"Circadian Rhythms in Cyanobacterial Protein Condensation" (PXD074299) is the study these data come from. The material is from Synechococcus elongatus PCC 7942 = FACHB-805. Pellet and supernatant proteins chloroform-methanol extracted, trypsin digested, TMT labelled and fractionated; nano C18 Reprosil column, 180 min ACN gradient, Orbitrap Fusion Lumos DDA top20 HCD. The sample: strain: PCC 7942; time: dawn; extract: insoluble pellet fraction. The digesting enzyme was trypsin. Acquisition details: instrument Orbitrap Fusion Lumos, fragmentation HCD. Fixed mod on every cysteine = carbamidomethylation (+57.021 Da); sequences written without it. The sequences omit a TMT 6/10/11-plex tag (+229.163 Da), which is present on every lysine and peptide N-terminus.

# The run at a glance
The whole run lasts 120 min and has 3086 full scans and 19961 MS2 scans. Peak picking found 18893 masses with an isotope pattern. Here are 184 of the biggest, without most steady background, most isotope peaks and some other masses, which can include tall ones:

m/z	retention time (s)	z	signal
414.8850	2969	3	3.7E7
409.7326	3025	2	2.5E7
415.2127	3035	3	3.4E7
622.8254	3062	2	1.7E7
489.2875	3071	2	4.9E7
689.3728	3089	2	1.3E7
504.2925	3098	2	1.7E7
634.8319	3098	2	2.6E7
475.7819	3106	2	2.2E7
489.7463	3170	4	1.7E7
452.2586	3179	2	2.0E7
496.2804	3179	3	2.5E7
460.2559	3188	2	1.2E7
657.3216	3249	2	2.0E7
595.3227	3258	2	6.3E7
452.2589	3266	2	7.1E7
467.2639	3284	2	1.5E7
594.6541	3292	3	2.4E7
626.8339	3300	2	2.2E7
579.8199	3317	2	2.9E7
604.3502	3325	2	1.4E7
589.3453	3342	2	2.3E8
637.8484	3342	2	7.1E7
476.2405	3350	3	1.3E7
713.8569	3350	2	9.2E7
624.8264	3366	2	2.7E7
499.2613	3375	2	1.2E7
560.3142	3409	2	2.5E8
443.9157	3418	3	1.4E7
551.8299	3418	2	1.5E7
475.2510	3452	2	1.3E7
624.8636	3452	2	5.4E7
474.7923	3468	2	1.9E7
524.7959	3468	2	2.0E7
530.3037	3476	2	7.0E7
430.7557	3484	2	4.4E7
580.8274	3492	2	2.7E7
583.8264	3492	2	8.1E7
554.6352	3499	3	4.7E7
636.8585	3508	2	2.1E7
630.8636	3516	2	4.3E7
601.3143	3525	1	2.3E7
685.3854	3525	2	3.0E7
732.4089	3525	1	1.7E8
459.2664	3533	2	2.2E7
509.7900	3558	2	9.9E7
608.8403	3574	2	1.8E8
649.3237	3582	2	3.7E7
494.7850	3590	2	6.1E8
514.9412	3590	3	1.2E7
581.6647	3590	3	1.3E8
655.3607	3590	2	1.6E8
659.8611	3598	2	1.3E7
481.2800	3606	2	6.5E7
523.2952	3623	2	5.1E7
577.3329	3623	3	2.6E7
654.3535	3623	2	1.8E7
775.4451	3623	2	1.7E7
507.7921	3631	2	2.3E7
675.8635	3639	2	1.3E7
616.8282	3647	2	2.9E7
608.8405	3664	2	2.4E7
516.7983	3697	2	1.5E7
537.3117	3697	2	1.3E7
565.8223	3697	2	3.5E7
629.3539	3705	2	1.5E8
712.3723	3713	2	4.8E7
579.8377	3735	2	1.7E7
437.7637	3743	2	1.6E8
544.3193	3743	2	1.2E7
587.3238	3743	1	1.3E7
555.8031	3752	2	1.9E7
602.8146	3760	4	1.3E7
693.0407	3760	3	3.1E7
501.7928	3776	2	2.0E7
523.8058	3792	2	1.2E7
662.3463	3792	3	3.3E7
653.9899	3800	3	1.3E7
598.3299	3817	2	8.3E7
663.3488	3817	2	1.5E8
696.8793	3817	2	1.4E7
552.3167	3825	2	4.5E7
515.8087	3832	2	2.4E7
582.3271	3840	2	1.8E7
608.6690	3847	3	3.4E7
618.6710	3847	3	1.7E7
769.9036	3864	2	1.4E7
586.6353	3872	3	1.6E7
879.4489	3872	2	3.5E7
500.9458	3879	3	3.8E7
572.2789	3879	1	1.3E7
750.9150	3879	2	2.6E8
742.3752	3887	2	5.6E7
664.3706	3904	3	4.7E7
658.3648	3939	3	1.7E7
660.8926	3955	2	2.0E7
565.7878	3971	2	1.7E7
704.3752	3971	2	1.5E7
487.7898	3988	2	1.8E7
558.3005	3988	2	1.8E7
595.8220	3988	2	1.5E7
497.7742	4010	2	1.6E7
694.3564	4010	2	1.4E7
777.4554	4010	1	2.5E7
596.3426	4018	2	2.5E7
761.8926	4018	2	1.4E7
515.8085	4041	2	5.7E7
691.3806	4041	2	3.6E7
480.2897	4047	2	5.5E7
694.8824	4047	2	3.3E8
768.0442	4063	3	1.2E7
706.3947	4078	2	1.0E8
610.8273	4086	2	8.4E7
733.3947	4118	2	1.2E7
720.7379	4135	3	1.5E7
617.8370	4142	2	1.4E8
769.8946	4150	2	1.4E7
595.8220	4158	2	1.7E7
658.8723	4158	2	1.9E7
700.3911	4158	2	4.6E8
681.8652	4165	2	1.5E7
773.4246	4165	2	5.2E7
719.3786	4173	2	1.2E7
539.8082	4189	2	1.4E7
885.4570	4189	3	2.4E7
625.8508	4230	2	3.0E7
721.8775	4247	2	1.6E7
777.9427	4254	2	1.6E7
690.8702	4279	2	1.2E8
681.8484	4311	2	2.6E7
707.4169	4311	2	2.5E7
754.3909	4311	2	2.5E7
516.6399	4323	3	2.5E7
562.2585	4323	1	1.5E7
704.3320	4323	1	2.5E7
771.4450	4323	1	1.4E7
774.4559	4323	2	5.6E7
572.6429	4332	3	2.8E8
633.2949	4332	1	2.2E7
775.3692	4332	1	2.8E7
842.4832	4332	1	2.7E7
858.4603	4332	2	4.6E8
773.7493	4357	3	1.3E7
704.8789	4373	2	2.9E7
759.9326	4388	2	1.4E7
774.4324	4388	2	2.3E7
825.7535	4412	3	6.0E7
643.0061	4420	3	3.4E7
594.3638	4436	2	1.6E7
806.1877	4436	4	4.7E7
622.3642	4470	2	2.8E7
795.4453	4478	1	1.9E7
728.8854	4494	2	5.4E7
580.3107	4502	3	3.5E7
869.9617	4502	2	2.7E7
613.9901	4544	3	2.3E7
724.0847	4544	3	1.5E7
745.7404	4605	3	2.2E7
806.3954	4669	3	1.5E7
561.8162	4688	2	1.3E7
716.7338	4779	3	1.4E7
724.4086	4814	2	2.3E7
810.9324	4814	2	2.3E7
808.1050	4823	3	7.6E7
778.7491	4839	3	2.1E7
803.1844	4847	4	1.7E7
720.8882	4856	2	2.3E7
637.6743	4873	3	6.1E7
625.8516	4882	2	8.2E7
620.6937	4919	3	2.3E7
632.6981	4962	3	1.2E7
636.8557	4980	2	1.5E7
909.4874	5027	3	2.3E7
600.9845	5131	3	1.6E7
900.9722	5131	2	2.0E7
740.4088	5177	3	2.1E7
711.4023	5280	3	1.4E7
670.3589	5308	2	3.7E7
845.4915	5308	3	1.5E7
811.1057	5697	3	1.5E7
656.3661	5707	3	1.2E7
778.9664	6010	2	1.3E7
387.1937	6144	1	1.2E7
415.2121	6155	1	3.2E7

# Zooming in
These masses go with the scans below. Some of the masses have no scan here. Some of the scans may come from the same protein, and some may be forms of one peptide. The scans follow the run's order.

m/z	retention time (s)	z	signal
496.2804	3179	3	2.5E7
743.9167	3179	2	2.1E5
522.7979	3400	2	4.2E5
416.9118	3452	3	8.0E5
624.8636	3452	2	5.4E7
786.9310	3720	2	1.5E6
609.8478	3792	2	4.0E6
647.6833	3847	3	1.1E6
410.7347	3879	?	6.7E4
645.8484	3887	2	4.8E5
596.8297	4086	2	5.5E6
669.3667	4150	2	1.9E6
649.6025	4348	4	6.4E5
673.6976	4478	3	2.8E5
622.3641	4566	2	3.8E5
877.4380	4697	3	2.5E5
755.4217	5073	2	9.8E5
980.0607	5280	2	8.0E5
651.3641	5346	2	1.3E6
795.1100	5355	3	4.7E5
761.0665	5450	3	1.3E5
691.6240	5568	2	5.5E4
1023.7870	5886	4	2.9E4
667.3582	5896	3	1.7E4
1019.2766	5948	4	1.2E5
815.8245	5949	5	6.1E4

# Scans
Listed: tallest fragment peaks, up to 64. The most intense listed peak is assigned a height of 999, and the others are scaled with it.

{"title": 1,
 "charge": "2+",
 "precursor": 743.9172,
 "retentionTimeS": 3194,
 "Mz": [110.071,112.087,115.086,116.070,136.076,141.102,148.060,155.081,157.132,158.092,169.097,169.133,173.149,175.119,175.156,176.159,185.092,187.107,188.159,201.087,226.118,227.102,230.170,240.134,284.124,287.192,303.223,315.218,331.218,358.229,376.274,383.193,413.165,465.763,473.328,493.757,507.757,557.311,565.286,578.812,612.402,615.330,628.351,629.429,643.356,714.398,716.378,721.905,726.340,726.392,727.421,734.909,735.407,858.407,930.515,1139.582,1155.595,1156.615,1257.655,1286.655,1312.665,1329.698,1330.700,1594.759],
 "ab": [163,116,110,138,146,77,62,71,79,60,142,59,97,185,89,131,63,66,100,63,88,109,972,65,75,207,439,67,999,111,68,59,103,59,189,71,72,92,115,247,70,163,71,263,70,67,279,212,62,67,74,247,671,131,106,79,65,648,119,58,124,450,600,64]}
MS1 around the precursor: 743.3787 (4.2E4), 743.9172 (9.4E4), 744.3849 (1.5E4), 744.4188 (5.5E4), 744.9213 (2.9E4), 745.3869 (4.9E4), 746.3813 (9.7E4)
Top candidate: TPEADDRPK [confident]
Marked peaks:
* 331.218 = b1
* 230.170 = whole tag
* 735.407 = prec-NH3++
* 1156.615 = y8
* 303.223 = a1
* 629.429 = y3
* 578.812 = y8++
* 734.909 = prec-H2O++
* 473.328 = y2
* 858.407 = b6
* 112.087 = immonium R-NH3
* 227.102 = int PE
* 930.515 = y6
* 413.165 = int PEAD
* 557.311 = b3
* 1139.582 = y8-NH3
* 507.757 = b7++
* 628.351 = b4
* 612.402 = y3-NH3
* 376.274 = y1
* 201.087 = int EA
* 465.763 = y6++

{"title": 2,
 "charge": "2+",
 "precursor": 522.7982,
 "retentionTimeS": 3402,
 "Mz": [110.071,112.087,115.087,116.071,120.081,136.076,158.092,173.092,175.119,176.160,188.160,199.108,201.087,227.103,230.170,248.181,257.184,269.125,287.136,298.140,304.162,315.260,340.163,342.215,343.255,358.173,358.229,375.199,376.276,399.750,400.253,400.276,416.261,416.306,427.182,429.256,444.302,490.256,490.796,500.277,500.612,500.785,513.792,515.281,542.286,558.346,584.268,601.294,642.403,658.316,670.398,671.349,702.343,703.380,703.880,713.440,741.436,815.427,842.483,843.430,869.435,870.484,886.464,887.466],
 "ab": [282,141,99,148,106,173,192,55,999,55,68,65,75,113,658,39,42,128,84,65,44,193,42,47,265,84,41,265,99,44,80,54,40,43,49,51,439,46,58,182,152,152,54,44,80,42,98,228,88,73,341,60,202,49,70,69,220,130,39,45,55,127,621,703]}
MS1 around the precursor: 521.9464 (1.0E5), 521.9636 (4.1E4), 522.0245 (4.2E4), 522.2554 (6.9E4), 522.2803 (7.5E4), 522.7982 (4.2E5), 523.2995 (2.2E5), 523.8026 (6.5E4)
Top candidate: LTPEAER [confident]
Marked peaks:
* 175.119 = y1
* 230.170 = whole tag
* 444.302 = b2
* 670.398 = b4
* 343.255 = b1
* 375.199 = y3
* 601.294 = y5
* 741.436 = b5
* 702.343 = y6
* 315.260 = a1
* 158.092 = y1-NH3
* 112.087 = immonium R-NH3
* 870.484 = b6
* 227.103 = int PE
* 584.268 = y5-NH3
* 642.403 = a4
* 358.173 = y3-NH3
* 287.136 = y2-NH3
* 201.087 = int EA
* 713.440 = a5
* 298.140 = int PEA
* 199.108 = int TP
* 173.092 = int EA-CO
* 513.792 = prec-H2O++
* 427.182 = int PEAE
* 304.162 = y2
* 416.306 = a2
* 842.483 = a6

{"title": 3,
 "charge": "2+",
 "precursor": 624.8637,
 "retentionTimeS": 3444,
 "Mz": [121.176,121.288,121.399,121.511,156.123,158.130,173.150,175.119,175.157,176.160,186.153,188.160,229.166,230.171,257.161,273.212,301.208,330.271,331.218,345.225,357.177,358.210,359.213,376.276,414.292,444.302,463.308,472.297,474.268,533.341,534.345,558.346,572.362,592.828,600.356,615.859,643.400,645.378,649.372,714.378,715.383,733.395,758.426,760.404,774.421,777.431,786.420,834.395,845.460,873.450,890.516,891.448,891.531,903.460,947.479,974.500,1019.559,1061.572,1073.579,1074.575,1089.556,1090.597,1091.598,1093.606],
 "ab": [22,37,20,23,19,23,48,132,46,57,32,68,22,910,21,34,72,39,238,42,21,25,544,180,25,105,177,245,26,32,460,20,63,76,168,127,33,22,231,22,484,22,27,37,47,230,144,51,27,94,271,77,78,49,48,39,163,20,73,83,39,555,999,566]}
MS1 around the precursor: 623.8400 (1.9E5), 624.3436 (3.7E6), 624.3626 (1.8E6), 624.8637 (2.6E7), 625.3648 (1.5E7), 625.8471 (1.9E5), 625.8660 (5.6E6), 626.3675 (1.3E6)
Top candidate: ELQDASK [confident]
Marked peaks:
* 230.171 = whole tag
* 359.213 = b1
* 715.383 = b4
* 534.345 = y3
* 890.516 = y6
* 472.297 = b2
* 331.218 = a1
* 649.372 = y4
* 777.431 = y5
* 376.276 = y1
* 463.308 = y2
* 600.356 = b3
* 786.420 = b5
* 615.859 = prec-H2O++
* 444.302 = a2
* 873.450 = b6
* 891.531 = y6 isotope
* 572.362 = a3
* 760.404 = y5-NH3
* 845.460 = a6
* 758.426 = a5
* 357.177 = int LQD

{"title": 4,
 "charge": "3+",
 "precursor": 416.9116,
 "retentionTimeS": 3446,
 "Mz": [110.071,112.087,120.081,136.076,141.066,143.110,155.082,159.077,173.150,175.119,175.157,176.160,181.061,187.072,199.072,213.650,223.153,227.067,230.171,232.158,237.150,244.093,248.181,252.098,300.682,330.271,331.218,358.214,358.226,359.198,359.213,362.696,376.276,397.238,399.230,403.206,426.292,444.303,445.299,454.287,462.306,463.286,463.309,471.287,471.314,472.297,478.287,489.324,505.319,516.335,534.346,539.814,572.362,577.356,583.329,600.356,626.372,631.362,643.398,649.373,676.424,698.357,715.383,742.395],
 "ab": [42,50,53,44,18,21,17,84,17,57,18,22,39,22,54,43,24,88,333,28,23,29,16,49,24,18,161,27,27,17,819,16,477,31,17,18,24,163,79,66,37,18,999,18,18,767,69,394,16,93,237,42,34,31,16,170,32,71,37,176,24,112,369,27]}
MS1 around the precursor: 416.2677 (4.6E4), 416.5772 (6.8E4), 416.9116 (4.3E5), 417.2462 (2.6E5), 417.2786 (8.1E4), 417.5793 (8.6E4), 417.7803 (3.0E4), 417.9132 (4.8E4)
Same neutral mass as scan 3, in a different charge state and at about the same time. The peaks in common include scan 3's b1, b2, b3, b4, y1, y2, y3 and y4.
Top candidate: ELQDASK [confident]
Marked peaks:
* 463.309 = y2
* 359.213 = b1
* 472.297 = b2
* 376.276 = y1
* 715.383 = b4
* 230.171 = whole tag
* 534.346 = y3
* 649.373 = y4
* 600.356 = b3
* 444.303 = a2
* 331.218 = a1
* 698.357 = b4-NH3
* 516.335 = y3-H2O
* 159.077 = int AS
* 445.299 = y2-H2O
* 631.362 = y4-H2O
* 454.287 = b2-H2O
* 572.362 = a3
* 244.093 = int QD
* 232.158 = y2++
* 223.153 = y2-H2O++
* 187.072 = int DA
* 141.066 = int AS-H2O
* 583.329 = b3-NH3

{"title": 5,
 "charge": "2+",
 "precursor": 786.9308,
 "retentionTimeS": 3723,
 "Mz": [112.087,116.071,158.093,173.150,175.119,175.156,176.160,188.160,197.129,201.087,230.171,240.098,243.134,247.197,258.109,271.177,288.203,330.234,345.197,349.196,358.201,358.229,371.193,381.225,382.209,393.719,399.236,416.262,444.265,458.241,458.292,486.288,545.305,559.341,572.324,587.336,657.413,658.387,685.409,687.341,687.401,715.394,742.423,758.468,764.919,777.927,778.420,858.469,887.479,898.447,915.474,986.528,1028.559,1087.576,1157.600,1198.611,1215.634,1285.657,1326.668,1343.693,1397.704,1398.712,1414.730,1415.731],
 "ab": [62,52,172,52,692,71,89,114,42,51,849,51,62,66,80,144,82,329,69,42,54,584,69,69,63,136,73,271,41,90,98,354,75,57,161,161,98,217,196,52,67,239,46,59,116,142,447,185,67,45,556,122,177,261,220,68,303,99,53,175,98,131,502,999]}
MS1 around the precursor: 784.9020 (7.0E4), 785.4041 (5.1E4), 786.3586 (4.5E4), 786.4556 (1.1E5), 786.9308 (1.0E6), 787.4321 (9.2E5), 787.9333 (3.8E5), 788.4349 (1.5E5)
Top candidate: QQTQAEIEQLR [confident]
Marked peaks:
* 230.171 = whole tag
* 175.119 = y1
* 358.229 = b1
* 915.474 = b6
* 778.420 = prec-NH3++
* 486.288 = b2
* 330.234 = a1
* 1215.634 = y10
* 416.262 = y3
* 1087.576 = y9
* 715.394 = b4
* 1157.600 = b8
* 658.387 = y5
* 858.469 = y7
* 1028.559 = b7
* 158.093 = y1-NH3
* 587.336 = b3
* 271.177 = y2-NH3
* 777.927 = prec-H2O++
* 986.528 = y8
* 1285.657 = b9
* 458.292 = a2
* 288.203 = y2
* 258.109 = int EQ
* 545.305 = y4
* 399.236 = y3-NH3
* 371.193 = int IEQ
* 1198.611 = y10-NH3
* 887.479 = a6
* 687.401 = a4
* 243.134 = int EI
* 112.087 = immonium R-NH3
* 559.341 = a3
* 201.087 = int AE
* 240.098 = int EQ-H2O
* 898.447 = b6-NH3

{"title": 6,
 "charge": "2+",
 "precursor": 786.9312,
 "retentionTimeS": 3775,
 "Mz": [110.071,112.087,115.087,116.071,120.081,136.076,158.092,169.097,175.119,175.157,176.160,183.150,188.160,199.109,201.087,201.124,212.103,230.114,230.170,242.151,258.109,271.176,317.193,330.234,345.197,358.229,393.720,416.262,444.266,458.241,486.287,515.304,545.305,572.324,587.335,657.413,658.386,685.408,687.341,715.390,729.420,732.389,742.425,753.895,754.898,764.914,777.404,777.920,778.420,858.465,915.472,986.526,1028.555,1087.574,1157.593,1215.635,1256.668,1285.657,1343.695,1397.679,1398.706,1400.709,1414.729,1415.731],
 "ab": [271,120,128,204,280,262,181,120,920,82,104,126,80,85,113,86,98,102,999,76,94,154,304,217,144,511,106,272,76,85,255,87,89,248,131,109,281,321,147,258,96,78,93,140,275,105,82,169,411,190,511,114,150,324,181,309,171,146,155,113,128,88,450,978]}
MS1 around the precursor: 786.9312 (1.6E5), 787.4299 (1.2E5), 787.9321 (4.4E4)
The same precursor as scan 5. Recurring here: that scan's y1, y3, y4, y5, y7, y8, y9 and y10.
Top candidate: QQTQAEIEQLR [confident]
Marked peaks:
* 230.170 = whole tag
* 175.119 = y1
* 358.229 = b1
* 915.472 = b6
* 778.420 = prec-NH3++
* 1087.574 = y9
* 1215.635 = y10
* 658.386 = y5
* 416.262 = y3
* 715.390 = b4
* 486.287 = b2
* 330.234 = a1
* 858.465 = y7
* 158.092 = y1-NH3
* 1157.593 = b8
* 777.920 = prec-H2O++
* 271.176 = y2-NH3
* 1028.555 = b7
* 1285.657 = b9
* 587.335 = b3
* 112.087 = immonium R-NH3
* 986.526 = y8
* 201.087 = int AE
* 230.114 = int QT
* 212.103 = int QT-H2O
* 258.109 = int EQ
* 545.305 = y4
* 242.151 = int QL

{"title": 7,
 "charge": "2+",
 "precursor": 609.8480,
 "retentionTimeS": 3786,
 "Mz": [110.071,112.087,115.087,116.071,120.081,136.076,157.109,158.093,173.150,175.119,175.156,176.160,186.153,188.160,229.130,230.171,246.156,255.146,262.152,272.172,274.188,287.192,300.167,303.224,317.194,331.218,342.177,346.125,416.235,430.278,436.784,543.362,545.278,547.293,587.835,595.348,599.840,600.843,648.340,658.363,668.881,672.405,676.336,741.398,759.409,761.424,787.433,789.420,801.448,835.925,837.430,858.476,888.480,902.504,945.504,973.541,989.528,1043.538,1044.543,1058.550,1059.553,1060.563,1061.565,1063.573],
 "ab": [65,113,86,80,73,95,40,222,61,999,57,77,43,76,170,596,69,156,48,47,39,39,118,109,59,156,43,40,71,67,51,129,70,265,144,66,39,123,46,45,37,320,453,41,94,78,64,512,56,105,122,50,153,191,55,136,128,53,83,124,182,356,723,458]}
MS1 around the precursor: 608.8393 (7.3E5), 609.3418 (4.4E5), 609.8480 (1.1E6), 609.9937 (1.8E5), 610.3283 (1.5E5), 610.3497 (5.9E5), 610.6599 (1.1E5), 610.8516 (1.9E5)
Top candidate: TTDEILAAR [confident]
Marked peaks:
* 175.119 = y1
* 230.171 = whole tag
* 789.420 = b5
* 676.336 = b4
* 672.405 = y6
* 547.293 = b3
* 158.093 = y1-NH3
* 902.504 = b6
* 229.130 = y2-NH3
* 331.218 = b1
* 888.480 = y8
* 973.541 = b7
* 543.362 = y5
* 600.843 = prec-H2O++
* 300.167 = y3-NH3
* 112.087 = immonium R-NH3
* 303.224 = a1
* 761.424 = a5
* 246.156 = y2
* 430.278 = y4
* 787.433 = y7
* 317.194 = y3
* 648.340 = a4
* 346.125 = int TDE
* 157.109 = y1-H2O
Looks chimeric with: ADEITVSPR [z=2] - y2 272.172, b2 416.235, b3 545.278, b4 658.363, b5 759.409, y7 801.448, b6 858.476, b7 945.504

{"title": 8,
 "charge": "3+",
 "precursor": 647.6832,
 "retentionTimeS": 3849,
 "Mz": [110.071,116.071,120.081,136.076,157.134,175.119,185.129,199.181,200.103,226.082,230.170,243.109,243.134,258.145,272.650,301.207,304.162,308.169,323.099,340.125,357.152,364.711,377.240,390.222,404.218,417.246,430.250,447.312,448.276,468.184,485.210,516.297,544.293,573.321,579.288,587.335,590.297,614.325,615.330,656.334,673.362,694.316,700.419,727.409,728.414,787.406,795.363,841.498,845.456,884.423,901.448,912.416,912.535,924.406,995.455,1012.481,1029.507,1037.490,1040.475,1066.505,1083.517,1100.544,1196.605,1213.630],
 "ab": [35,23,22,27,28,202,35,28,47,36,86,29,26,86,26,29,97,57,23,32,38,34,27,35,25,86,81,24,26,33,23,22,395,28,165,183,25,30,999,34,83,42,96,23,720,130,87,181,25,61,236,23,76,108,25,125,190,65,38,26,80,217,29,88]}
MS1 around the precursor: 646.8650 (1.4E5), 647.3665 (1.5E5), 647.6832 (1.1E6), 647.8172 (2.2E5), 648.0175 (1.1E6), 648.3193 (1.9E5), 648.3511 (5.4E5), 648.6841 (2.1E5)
Top candidate: AENALLAQNNQQLER [confident]
Marked peaks:
* 615.330 = b4
* 728.414 = b5
* 544.293 = b3
* 901.448 = y7
* 1100.544 = y9
* 175.119 = y1
* 1029.507 = y8
* 587.335 = a4
* 841.498 = b6
* 787.406 = y6
* 1012.481 = y8-NH3
* 304.162 = y2
* 700.419 = a5
* 1213.630 = y10
* 417.246 = y3
* 230.170 = whole tag
* 673.362 = y5
* 430.250 = b2
* 1083.517 = y9-NH3
* 912.535 = b7
* 884.423 = y7-NH3
* 200.103 = int AQ
* 357.152 = int QNN
* 185.129 = int AL
* 656.334 = y5-NH3
* 1196.605 = y10-NH3
* 301.207 = b1
* 243.109 = int QN
* 157.134 = int AL-CO
* 243.134 = int LE
* 485.210 = int QNNQ
* 516.297 = a3

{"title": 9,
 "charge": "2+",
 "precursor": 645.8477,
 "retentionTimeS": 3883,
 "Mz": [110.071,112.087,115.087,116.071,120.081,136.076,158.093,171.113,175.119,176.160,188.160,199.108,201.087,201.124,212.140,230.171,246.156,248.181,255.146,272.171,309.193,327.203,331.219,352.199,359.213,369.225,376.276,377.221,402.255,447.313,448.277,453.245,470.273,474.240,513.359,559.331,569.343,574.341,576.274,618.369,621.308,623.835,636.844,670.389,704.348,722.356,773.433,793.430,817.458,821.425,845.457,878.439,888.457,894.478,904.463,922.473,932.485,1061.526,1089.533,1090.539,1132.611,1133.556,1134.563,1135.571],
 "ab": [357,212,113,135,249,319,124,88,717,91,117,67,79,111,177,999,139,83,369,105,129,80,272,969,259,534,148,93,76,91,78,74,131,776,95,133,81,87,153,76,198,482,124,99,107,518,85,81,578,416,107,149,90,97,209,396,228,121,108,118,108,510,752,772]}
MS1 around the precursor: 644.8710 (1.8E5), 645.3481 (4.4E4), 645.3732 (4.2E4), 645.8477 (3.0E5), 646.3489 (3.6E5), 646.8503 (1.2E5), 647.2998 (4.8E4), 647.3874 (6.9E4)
Top candidate: EN(deam)FTVTPPR [confident]
Marked peaks:
* 230.171 = whole tag
* 352.199 = y3-NH3
* 474.240 = b2
* 175.119 = y1
* 817.458 = y7
* 369.225 = y3
* 722.356 = b4
* 821.425 = b5
* 922.473 = b6
* 255.146 = y2-NH3
* 331.219 = a1
* 359.213 = b1
* 120.081 = immonium F
* 932.485 = y8
* 112.087 = immonium R-NH3
* 904.463 = b6-H2O
* 621.308 = b3
* 470.273 = y4
* 158.093 = y1-NH3
* 636.844 = prec-H2O++
* 201.124 = int TV
* 704.348 = b4-H2O
* 272.171 = y2
* 670.389 = y6
* 894.478 = a6
* 171.113 = int TP-CO
* 793.430 = a5
* 569.343 = y5
* 453.245 = y4-NH3
* 199.108 = int TP

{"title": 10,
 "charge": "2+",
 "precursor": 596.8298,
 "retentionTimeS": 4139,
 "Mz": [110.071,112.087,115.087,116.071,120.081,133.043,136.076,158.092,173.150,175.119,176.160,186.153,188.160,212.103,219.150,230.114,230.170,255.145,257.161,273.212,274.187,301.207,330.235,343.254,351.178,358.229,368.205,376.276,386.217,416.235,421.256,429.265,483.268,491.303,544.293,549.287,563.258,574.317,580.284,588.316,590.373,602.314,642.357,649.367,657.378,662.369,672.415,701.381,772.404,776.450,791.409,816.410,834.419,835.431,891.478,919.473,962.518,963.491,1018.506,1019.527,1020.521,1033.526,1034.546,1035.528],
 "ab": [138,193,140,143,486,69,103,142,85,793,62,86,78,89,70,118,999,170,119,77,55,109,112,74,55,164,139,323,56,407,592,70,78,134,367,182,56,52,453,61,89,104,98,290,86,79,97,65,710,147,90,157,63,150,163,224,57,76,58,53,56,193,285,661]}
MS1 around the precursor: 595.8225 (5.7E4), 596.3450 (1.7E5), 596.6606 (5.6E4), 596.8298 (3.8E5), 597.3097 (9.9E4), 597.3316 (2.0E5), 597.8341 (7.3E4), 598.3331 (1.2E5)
Top candidate: QADLDFVR [confident]
Marked peaks:
* 230.170 = whole tag
* 175.119 = y1
* 772.404 = b5
* 421.256 = y3
* 120.081 = immonium F
* 544.293 = b3
* 649.367 = y5
* 919.473 = b6
* 112.087 = immonium R-NH3
* 358.229 = b1
* 891.478 = a6
* 835.431 = y7
* 158.092 = y1-NH3
* 257.161 = y2-NH3
* 330.235 = a1
* 657.378 = b4
* 429.265 = b2
* 588.316 = prec-NH3++
* 274.187 = y2

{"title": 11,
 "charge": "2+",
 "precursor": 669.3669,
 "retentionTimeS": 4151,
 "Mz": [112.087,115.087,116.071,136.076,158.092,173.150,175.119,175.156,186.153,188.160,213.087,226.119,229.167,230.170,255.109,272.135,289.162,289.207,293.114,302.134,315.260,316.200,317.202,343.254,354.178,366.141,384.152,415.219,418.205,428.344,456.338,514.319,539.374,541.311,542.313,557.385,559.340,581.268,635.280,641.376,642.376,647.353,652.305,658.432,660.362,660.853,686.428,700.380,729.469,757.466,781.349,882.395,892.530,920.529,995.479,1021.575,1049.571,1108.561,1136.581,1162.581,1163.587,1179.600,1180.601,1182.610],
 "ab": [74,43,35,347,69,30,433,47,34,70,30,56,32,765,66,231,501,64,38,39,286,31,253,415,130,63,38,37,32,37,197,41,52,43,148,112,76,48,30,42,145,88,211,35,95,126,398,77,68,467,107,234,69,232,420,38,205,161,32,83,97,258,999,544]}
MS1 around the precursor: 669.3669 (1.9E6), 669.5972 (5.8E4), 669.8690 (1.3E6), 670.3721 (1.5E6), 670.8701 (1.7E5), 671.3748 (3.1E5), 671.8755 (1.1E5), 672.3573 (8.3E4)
Top candidate: LLTEAYENR [confident]
Marked peaks:
* 230.170 = whole tag
* 289.162 = y2
* 757.466 = b5
* 175.119 = y1
* 995.479 = y8
* 343.254 = b1
* 686.428 = b4
* 136.076 = immonium Y
* 315.260 = a1
* 882.395 = y7
* 920.529 = b6
* 272.135 = y2-NH3
* 652.305 = y5
* 1049.571 = b7
* 456.338 = b2
* 660.853 = prec-NH3++
* 557.385 = b3
* 781.349 = y6
* 660.362 = prec-H2O++
* 112.087 = immonium R-NH3
* 158.092 = y1-NH3
* 892.530 = a6
* 729.469 = a5
* 539.374 = b3-H2O
* 581.268 = y4
* 302.134 = int TEA
* 1021.575 = a7
* 293.114 = int YE
* 415.219 = int LTEA
* 428.344 = a2
* 658.432 = a4
* 418.205 = y3
* 635.280 = y5-NH3

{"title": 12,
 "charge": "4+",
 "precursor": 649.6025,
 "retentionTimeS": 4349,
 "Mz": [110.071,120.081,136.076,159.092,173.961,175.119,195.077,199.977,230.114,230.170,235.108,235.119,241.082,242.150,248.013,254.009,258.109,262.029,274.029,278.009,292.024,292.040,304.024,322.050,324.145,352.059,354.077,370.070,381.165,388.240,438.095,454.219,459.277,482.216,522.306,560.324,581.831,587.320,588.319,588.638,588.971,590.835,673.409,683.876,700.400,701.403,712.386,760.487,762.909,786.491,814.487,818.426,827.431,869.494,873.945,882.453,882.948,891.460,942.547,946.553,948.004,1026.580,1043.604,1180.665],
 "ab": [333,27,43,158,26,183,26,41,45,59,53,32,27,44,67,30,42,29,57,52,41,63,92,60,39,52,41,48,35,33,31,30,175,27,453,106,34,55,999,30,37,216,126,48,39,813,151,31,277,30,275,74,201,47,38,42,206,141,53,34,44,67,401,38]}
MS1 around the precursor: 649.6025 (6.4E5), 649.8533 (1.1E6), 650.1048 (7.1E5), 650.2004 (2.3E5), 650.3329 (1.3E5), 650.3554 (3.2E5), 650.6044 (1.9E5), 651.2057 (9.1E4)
Top candidate: GTAELLQETGWHPGELKDR [confident]
Marked peaks:
* 588.319 = b4
* 701.403 = b5
* 522.306 = y7++
* 1043.604 = y7
* 110.071 = immonium H
* 762.909 = y11++
* 814.487 = b6
* 590.835 = y8++
* 882.948 = y13-NH3++
* 827.431 = y12++
* 175.119 = y1
* 459.277 = b3
* 159.092 = immonium W
* 712.386 = y10++
* 891.460 = y13++
* 673.409 = a5
* 560.324 = a4
* 818.426 = y12-H2O++
* 1026.580 = y7-NH3
* 230.170 = whole tag
* 942.547 = b7
* 683.876 = y9++
* 869.494 = int PGELKD
* 230.114 = int QE-CO
* 948.004 = y14++
* 242.150 = int LQ
* 258.109 = int QE
* 882.453 = y13-H2O++
* 324.145 = int WH
* 1180.665 = y8
* 381.165 = int GWH
* 946.553 = y6
* 581.831 = y8-H2O++
* 388.240 = b2
* 235.119 = int HP
* 760.487 = y4
* 786.491 = a6
* 482.216 = int TGWH

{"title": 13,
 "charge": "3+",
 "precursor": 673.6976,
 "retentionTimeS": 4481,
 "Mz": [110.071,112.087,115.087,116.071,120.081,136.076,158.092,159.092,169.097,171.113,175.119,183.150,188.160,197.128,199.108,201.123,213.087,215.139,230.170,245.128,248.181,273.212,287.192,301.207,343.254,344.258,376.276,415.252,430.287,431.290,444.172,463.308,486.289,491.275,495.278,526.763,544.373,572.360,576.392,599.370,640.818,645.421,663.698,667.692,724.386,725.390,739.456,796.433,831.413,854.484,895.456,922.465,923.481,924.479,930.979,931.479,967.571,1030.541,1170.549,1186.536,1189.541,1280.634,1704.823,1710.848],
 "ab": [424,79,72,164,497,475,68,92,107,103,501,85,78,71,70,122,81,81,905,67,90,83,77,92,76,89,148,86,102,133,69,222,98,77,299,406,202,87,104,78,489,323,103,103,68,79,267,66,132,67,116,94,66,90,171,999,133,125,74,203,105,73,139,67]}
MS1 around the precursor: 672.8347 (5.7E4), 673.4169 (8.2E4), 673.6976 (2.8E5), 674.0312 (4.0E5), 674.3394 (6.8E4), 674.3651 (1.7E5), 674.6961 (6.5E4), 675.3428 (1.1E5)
Top candidate: unidentified

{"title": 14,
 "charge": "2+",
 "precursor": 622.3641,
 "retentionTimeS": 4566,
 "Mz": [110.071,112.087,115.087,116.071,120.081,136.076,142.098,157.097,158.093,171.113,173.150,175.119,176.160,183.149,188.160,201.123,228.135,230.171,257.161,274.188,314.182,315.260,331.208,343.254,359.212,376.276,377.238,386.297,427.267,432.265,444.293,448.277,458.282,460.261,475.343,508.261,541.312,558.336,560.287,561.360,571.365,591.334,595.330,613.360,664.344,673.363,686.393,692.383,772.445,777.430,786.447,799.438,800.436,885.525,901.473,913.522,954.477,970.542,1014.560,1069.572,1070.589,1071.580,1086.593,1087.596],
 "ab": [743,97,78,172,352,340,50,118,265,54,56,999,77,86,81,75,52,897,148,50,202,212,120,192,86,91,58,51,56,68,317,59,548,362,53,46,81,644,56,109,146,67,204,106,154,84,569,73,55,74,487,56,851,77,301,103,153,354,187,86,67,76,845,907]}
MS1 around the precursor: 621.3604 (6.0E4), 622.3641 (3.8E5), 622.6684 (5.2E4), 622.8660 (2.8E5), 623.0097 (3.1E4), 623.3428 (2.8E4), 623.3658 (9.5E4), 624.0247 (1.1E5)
Top candidate: LDLN(deam)NIGVR [confident]
Marked peaks:
* 175.119 = y1
* 230.171 = whole tag
* 800.436 = b5
* 558.336 = y5
* 686.393 = b4
* 458.282 = b2
* 786.447 = y7
* 970.542 = b7
* 444.293 = y4
* 901.473 = y8
* 158.093 = y1-NH3
* 315.260 = a1
* 314.182 = y3-NH3
* 343.254 = b1
* 257.161 = y2-NH3
* 571.365 = b3
* 331.208 = y3
* 157.097 = int GV
* 613.360 = prec-H2O++
* 913.522 = b6
* 112.087 = immonium R-NH3
* 673.363 = y6
* 541.312 = y5-NH3
* 885.525 = a6
* 427.267 = y4-NH3
* 772.445 = a5
* 171.113 = int IG
* 228.135 = int NI
* 274.188 = y2

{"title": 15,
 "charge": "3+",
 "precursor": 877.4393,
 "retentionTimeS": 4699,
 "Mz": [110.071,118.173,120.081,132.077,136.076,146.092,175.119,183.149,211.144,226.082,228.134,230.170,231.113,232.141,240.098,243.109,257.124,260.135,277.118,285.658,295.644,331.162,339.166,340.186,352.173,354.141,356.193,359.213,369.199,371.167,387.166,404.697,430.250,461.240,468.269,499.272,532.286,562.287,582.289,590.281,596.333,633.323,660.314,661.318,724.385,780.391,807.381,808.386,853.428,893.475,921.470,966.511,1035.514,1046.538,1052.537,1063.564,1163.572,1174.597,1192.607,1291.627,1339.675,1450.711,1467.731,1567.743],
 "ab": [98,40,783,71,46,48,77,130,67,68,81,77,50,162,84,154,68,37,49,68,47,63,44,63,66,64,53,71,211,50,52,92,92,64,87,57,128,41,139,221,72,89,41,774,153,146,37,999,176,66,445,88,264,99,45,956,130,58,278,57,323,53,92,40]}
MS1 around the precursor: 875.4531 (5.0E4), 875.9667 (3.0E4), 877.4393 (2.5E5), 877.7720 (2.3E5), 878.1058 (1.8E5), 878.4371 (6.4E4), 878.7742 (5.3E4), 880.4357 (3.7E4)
Top candidate: EACAFLNQQFEPLEQQVHGR [confident]
Marked peaks:
* 808.386 = b5
* 1063.564 = y9
* 120.081 = immonium F
* 661.318 = b4
* 921.470 = b6
* 1339.675 = y11
* 1192.607 = y10
* 1035.514 = b7
* 590.281 = b3
* 369.199 = y3
* 853.428 = y7
* 232.141 = y2
* 243.109 = int NQ
* 724.385 = y6
* 780.391 = a5
* 183.149 = int PL-CO
* 1163.572 = b8
* 532.286 = y9++
* 1046.538 = y9-NH3
* 110.071 = immonium H
* 430.250 = b2
* 1467.731 = y12
* 633.323 = a4
* 966.511 = y8
* 468.269 = y4
* 228.134 = int LN
* 230.170 = whole tag
* 175.119 = y1
* 359.213 = b1
* 257.124 = int QQ
* 211.144 = int PL
* 352.173 = y3-NH3
* 893.475 = a6
* 340.186 = int EPL
* 1174.597 = y10-H2O
* 1291.627 = b9
* 356.193 = int LNQ
* 1450.711 = y12-NH3
* 371.167 = int NQQ
* 277.118 = int FE
* 562.287 = a3
* 1567.743 = b11

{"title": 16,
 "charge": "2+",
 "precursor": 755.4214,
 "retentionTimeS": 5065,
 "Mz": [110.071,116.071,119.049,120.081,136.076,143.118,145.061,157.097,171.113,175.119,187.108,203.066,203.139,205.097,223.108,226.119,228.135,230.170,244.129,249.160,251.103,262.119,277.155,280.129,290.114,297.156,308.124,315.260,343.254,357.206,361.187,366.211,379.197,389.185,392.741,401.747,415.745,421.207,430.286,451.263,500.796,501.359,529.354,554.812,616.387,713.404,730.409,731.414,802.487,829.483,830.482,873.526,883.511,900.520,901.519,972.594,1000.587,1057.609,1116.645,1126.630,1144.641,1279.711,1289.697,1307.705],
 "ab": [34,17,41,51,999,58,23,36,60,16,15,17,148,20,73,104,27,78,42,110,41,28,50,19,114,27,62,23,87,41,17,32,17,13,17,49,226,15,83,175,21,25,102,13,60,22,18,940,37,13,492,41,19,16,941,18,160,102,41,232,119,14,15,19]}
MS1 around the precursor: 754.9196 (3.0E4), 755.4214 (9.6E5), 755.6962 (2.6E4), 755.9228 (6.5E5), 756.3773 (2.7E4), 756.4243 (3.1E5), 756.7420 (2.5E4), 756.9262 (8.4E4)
Top candidate: LSVSDVAVGSYLA [confident]
Marked peaks:
* 136.076 = immonium Y
* 901.519 = b7
* 731.414 = b5
* 830.482 = b6
* 1126.630 = b10-H2O
* 1000.587 = b8
* 203.139 = y2
* 1144.641 = b10
* 290.114 = int GSY-H2O
* 249.160 = int YL-CO
* 226.119 = int VGS-H2O
* 529.354 = b3
* 1057.609 = b9
* 343.254 = b1
* 430.286 = b2
* 230.170 = whole tag
* 223.108 = int SY-CO
* 308.124 = int GSY
* 616.387 = b4
* 171.113 = int VA
* 143.118 = int VA-CO
* 277.155 = int YL
* 244.129 = int VGS
* 873.526 = a7
* 1116.645 = a10
* 251.103 = int SY
* 802.487 = a6
* 157.097 = int VG
* 228.135 = int AVG
* 501.359 = a3
* 315.260 = a1
* 145.061 = int GS
* 713.404 = b5-H2O
* 883.511 = b7-H2O
* 1307.705 = b11
* 972.594 = a8
* 203.066 = int SD
* 421.207 = int GSYL
* 187.108 = int SV
* 1289.697 = b11-H2O
* 1279.711 = a11

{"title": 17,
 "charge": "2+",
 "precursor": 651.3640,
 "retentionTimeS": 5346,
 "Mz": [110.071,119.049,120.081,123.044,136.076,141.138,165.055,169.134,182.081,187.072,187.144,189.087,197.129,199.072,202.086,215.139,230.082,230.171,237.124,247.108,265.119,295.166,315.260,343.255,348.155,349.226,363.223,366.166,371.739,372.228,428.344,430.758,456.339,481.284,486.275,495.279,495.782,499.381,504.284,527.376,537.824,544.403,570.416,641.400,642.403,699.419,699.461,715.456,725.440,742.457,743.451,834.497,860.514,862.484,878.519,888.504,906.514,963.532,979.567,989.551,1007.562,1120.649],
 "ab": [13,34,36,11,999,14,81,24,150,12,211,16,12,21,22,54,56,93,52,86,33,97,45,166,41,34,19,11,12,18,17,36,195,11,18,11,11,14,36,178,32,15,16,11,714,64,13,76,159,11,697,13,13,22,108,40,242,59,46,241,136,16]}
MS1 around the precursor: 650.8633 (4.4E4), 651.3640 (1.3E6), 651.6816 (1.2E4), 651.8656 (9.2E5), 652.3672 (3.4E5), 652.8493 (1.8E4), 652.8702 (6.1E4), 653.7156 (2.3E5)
Top candidate: LLADTYTLY [confident]
Marked peaks:
* 136.076 = immonium Y
* 642.403 = b4
* 743.451 = b5
* 906.514 = b6
* 989.551 = b7-H2O
* 187.144 = int TL-CO
* 456.339 = b2
* 527.376 = b3
* 343.255 = b1
* 725.440 = b5-H2O
* 182.081 = y1
* 1007.562 = b7
* 878.519 = a6
* 295.166 = y2
* 230.171 = whole tag
* 247.108 = int TY-H2O
* 715.456 = a5
* 215.139 = int TL
* 237.124 = int TY-CO
* 979.567 = a7
* 315.260 = a1
* 348.155 = int TYT-H2O
* 888.504 = b6-H2O
* 265.119 = int TY
* 428.344 = a2
* 1120.649 = b8
* 499.381 = a3
* 187.072 = int AD
* 197.129 = int TL-H2O
* 366.166 = int TYT

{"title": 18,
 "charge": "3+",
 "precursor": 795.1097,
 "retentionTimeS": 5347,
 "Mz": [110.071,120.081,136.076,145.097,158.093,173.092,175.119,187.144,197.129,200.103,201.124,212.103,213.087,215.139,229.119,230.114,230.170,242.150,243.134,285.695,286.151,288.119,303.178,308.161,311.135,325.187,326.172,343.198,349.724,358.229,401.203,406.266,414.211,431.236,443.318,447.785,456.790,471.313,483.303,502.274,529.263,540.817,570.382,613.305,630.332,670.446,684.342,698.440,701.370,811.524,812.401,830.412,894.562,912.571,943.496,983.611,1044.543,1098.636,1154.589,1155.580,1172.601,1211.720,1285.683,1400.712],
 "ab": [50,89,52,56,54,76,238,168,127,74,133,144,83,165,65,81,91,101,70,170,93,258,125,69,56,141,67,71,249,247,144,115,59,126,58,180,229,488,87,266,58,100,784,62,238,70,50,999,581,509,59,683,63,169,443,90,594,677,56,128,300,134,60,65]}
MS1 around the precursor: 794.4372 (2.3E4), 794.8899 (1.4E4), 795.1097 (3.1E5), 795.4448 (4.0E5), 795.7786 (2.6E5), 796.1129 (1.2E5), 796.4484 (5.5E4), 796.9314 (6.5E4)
Top candidate: QIVQLTADLQTLEAQAQQR [confident]
Marked peaks:
* 698.440 = b4
* 570.382 = b3
* 830.412 = y7
* 1098.636 = b8
* 1044.543 = y9
* 701.370 = y6
* 811.524 = b5
* 471.313 = b2
* 943.496 = y8
* 1172.601 = y10
* 502.274 = y4
* 288.119 = int TAD
* 358.229 = b1
* 630.332 = y5
* 175.119 = y1
* 912.571 = b6
* 187.144 = int LT-CO
* 215.139 = int LT
* 401.203 = int LTAD
* 212.103 = int QT-H2O
* 325.187 = int QLT-H2O
* 1211.720 = b9
* 201.124 = int DL-CO
* 1155.580 = y10-NH3
* 197.129 = int LT-H2O
* 431.236 = y3
* 303.178 = y2
* 242.150 = int QL
* 286.151 = y2-NH3
* 230.170 = whole tag
* 983.611 = b7
* 230.114 = int QT
* 173.092 = int TA
* 200.103 = int AQ
* 343.198 = int QLT
* 243.134 = int LE
* 670.446 = a4
* 1400.712 = y12
* 229.119 = int DL
* 894.562 = b6-H2O
* 613.305 = y5-NH3
* 1285.683 = y11
* 414.211 = y3-NH3
* 812.401 = y7-H2O
* 443.318 = a2
* 1154.589 = y10-H2O
* 145.097 = int TA-CO
* 158.093 = y1-NH3
* 684.342 = y6-NH3

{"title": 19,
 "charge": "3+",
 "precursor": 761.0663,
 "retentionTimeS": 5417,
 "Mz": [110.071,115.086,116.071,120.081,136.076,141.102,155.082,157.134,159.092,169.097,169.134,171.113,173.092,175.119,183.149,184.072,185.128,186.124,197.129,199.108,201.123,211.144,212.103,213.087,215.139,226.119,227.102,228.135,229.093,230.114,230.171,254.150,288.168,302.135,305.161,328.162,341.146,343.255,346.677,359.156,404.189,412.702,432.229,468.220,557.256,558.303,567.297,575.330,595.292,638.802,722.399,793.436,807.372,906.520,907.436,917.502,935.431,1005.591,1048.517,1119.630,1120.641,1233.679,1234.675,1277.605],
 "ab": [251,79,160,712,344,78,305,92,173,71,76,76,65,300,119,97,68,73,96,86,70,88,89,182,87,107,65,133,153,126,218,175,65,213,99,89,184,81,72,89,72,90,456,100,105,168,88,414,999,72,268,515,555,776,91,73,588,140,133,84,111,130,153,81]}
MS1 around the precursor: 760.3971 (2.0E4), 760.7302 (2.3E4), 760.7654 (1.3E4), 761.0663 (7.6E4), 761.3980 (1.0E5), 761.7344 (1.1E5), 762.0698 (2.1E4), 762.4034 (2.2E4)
Top candidate: SDYPN(deam)QINNVLAFPGVFR [confident]
Marked peaks:
* 595.292 = b3
* 906.520 = y8
* 120.081 = immonium F
* 935.431 = b6
* 807.372 = b5
* 793.436 = y7
* 432.229 = b2
* 575.330 = y5
* 136.076 = immonium Y
* 155.082 = int PG
* 175.119 = y1
* 722.399 = y6
* 230.171 = whole tag
* 341.146 = int PN(deam)Q
* 213.087 = int PN(deam)
* 254.150 = int PGV
* 558.303 = y5-NH3
* 1234.675 = y11 isotope
* 229.093 = int NN
* 1005.591 = y9
* 1048.517 = b7
* 228.135 = int IN
* 1233.679 = y11
* 1120.641 = y10 isotope
* 305.161 = y2-NH3
* 157.134 = int LA-CO
* 907.436 = a6
* 328.162 = int NNV
* 567.297 = a3
* 1119.630 = y10
* 185.128 = int LA
* 288.168 = y5++

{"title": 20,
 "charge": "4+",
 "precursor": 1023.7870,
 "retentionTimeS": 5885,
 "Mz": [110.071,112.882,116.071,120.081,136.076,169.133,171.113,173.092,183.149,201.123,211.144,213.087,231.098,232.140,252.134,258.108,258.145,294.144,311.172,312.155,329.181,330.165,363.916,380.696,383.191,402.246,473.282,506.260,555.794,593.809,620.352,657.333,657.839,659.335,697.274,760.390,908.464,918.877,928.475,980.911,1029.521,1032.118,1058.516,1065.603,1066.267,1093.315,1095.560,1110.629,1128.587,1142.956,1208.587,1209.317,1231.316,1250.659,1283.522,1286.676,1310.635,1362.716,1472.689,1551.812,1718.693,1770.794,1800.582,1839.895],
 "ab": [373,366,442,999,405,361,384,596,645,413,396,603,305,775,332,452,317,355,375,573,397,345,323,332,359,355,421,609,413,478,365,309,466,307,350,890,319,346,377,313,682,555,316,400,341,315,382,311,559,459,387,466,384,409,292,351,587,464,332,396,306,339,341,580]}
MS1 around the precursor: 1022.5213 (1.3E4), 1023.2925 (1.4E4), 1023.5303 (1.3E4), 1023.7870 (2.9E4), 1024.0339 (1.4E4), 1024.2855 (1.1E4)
Top candidate: AM(ox)PNTPATVGAGVTAIAAGQQVTADQLSQAQEFFAAVGR as its M+2 isotope [likely] / AMP(ox)NTPATVGAGVTAIAAGQQVTADQLSQAQEFFAAVGR as its M+2 isotope [unlikely]
The fragments leave the site open.
Marked peaks for the leading candidate:
* 120.081 = immonium F
* 760.390 = b5
* 232.140 = y2
* 1029.521 = b8
* 1310.635 = y12
* 1128.587 = b9
* 473.282 = y5
* 329.181 = int QVT
* 1551.812 = y14
* 1095.560 = y10
* 928.475 = b7
* 311.172 = int QVT-H2O
* 620.352 = y6
* 402.246 = y4
* 258.145 = int TVG
* 659.335 = b4

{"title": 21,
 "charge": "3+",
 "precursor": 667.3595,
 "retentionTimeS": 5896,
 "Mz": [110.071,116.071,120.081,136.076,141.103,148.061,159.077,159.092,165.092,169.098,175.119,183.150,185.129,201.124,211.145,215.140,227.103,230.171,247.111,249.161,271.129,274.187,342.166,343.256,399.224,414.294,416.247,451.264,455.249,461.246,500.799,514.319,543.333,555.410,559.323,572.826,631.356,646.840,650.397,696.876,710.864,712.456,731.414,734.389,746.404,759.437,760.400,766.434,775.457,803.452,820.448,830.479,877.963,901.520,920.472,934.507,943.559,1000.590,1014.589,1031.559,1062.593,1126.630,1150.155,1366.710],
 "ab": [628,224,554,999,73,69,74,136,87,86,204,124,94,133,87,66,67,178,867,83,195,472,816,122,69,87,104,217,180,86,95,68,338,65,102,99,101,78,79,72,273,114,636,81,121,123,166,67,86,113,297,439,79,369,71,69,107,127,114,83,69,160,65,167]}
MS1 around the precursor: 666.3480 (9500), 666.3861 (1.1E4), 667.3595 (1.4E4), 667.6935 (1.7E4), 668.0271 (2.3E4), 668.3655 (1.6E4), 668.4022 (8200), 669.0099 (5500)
Compared with scan 16, the neutral mass is about 490.23 Da heavier. Recurring here: scan 16's b1, b5, b6, b7 and b8.
Top candidate: LSVSDVAVGSYLAYVPM [probable]
Marked peaks:
* 136.076 = immonium Y
* 247.111 = y2
* 731.414 = b5
* 830.479 = b6
* 901.520 = b7
* 230.171 = whole tag
* 1126.630 = b10-H2O
* 1000.590 = b8
* 343.256 = b1

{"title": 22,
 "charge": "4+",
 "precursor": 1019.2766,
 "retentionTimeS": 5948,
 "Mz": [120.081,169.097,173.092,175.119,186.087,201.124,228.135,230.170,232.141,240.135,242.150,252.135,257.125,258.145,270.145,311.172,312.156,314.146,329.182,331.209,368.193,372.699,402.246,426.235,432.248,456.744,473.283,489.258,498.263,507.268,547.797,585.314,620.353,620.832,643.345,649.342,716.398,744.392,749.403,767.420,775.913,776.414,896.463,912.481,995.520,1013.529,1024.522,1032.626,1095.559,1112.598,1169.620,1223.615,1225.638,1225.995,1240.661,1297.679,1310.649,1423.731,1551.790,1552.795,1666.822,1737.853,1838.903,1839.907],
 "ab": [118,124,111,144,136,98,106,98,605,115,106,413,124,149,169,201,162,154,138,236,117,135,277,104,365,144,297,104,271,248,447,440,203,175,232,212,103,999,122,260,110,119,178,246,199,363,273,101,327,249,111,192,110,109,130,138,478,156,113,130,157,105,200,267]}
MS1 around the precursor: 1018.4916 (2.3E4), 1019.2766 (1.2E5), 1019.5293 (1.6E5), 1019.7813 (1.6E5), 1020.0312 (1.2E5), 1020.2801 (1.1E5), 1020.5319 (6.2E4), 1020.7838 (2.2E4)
Top candidate: AMPNTPATVGAGVTAIAAGQQVTADQLSQAQEFFAAVGR [confident]
Marked peaks:
* 744.392 = b5
* 232.141 = y2
* 1310.649 = y12
* 252.135 = int TPA-H2O
* 432.248 = b2
* 1013.529 = b8
* 1095.559 = y10
* 473.283 = y5
* 402.246 = y4
* 1024.522 = y9
* 1839.907 = y17 isotope
* 767.420 = y7
* 1112.598 = b9
* 912.481 = b7
* 331.209 = y3
* 643.345 = b4
* 620.353 = y6
* 311.172 = int QVT-H2O
* 1838.903 = y17
* 995.520 = b8-H2O
* 1223.615 = y11
* 896.463 = y8
* 270.145 = int TPA
* 1666.822 = y15
* 1423.731 = y13
* 314.146 = int GQQ
* 258.145 = int TVG
* 175.119 = y1
* 1297.679 = b12
* 329.182 = int QVT
* 186.087 = int GQ
* 1240.661 = b11
* 1552.795 = y14 isotope
* 257.125 = int QQ
* 169.097 = int PA
* 120.081 = immonium F
* 240.135 = int TVG-H2O
* 1551.790 = y14
* 173.092 = int AT
* 1169.620 = b10
* 228.135 = int QV
* 242.150 = int QL
* 1737.853 = y16
* 426.235 = int PATVG
* 716.398 = a5
* 201.124 = int TV
* 230.170 = whole tag

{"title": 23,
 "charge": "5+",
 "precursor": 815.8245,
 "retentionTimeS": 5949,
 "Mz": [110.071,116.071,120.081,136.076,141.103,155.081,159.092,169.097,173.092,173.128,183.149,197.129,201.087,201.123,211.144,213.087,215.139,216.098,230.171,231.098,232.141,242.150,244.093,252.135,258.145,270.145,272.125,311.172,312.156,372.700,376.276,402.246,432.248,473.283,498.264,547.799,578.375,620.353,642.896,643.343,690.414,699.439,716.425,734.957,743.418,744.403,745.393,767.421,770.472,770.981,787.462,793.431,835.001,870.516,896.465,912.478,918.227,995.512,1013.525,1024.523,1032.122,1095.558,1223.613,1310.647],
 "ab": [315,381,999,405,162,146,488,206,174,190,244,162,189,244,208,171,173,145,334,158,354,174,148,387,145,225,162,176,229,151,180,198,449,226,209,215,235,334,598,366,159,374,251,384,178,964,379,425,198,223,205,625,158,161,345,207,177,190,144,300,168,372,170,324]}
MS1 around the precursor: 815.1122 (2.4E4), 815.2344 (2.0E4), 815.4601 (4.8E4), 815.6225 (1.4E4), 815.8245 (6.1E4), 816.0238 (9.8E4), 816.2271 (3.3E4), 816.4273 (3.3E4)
Top candidate: AMPNTPATVGAGVTAIAAGQQVTADQLSQAQEFFAAVGR as its M+1 isotope [probable]
Marked peaks:
* 120.081 = immonium F
* 432.248 = b2
* 767.421 = y7
* 252.135 = int TPA-H2O
* 1095.558 = y10
* 643.343 = b4
* 232.141 = y2
* 896.465 = y8
* 230.171 = whole tag
* 620.353 = y6
* 1310.647 = y12
* 1024.523 = y9
* 473.283 = y5
* 270.145 = int TPA
* 912.478 = b7
* 402.246 = y4
* 995.512 = b8-H2O
* 242.150 = int AAV
* 1223.613 = y11
* 258.145 = int TVG
* 1013.525 = b8

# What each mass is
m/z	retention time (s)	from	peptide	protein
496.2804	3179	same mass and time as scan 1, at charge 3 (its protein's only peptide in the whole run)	TPEADDRPK	leuS (rests on one peptide)
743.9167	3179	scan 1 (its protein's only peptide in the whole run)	TPEADDRPK	leuS (rests on one peptide)
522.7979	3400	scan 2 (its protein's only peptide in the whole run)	LTPEAER	Nitrogen assimilation regulatory protein (Q31N12) (rests on one peptide)
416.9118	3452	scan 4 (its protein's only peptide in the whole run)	ELQDASK	SpoVT-AbrB domain-containing protein (Q31KY4) (rests on one peptide)
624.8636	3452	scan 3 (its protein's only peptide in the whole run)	ELQDASK	SpoVT-AbrB domain-containing protein (Q31KY4) (rests on one peptide)
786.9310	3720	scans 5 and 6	QQTQAEIEQLR	Uncharacterized protein (Q31LN3)
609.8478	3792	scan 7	TTDEILAAR	Coenzyme F420 hydrogenase (Q31NI0)
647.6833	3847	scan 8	AENALLAQNNQQLER	Uncharacterized protein (Q31LK0)
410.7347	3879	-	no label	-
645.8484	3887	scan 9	EN(deam)FTVTPPR	psbU
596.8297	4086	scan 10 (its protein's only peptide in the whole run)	QADLDFVR	mannose-1-phosphate guanylyltransferase (Q31MT1) (rests on one peptide)
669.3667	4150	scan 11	LLTEAYENR	chlD
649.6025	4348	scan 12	GTAELLQETGWHPGELKDR	proC
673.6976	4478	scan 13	no label	-
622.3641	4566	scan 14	LDLN(deam)NIGVR	psbU
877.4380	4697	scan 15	EACAFLNQQFEPLEQQVHGR	Coenzyme F420 hydrogenase (Q31NI0)
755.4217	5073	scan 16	LSVSDVAVGSYLA	Glutathione S-transferase (Q31NT3)
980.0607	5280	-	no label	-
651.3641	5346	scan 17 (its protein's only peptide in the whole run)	LLADTYTLY	DNA-binding ferritin-like protein (Oxidative damage protectant)-like (Q31S28) (rests on one peptide)
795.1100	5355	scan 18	QIVQLTADLQTLEAQAQQR	Uncharacterized protein (Q31LK0)
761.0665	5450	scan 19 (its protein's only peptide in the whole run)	SDYPN(deam)QINNVLAFPGVFR	Malate dehydrogenase (Oxaloacetate decarboxylating) (Q31NP2) (rests on one peptide)
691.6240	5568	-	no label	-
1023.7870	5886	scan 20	AM(ox)PNTPATVGAGVTAIAAGQQVTADQLSQAQEFFAAVGR as its M+2 isotope (site uncertain)	proC
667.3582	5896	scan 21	LSVSDVAVGSYLAYVPM	Glutathione S-transferase (Q31NT3)
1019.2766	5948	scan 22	AMPNTPATVGAGVTAIAAGQQVTADQLSQAQEFFAAVGR	proC
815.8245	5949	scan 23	AMPNTPATVGAGVTAIAAGQQVTADQLSQAQEFFAAVGR as its M+1 isotope	proC

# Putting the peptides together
- Scans 7 and 15: 2 peptides of Coenzyme F420 hydrogenase (Synpcc7942_1359, Q31NI0). These scans cover residues 41-60 and 132-140 of its 401 residues.
- Scans 8 and 18: 2 peptides of Uncharacterized protein (Synpcc7942_2039, Q31LK0). These scans cover residues 73-87 and 123-141 of its 268 residues.
- Scans 9 and 14: 2 peptides of Photosystem II extrinsic protein U (psbU, Q31M07). These scans cover residues 58-66 and 112-120 of its 136 residues.
- Scans 12, 20, 22 and 23: 2 peptides of Pyrroline-5-carboxylate reductase (proC, Q31LI1). These scans cover residues 115-153 and 207-225 of its 264 residues.
- Scans 16 and 21: 2 peptides of Glutathione S-transferase (Synpcc7942_1256, Q31NT3). These scans cover residues 135-151 of its 184 residues.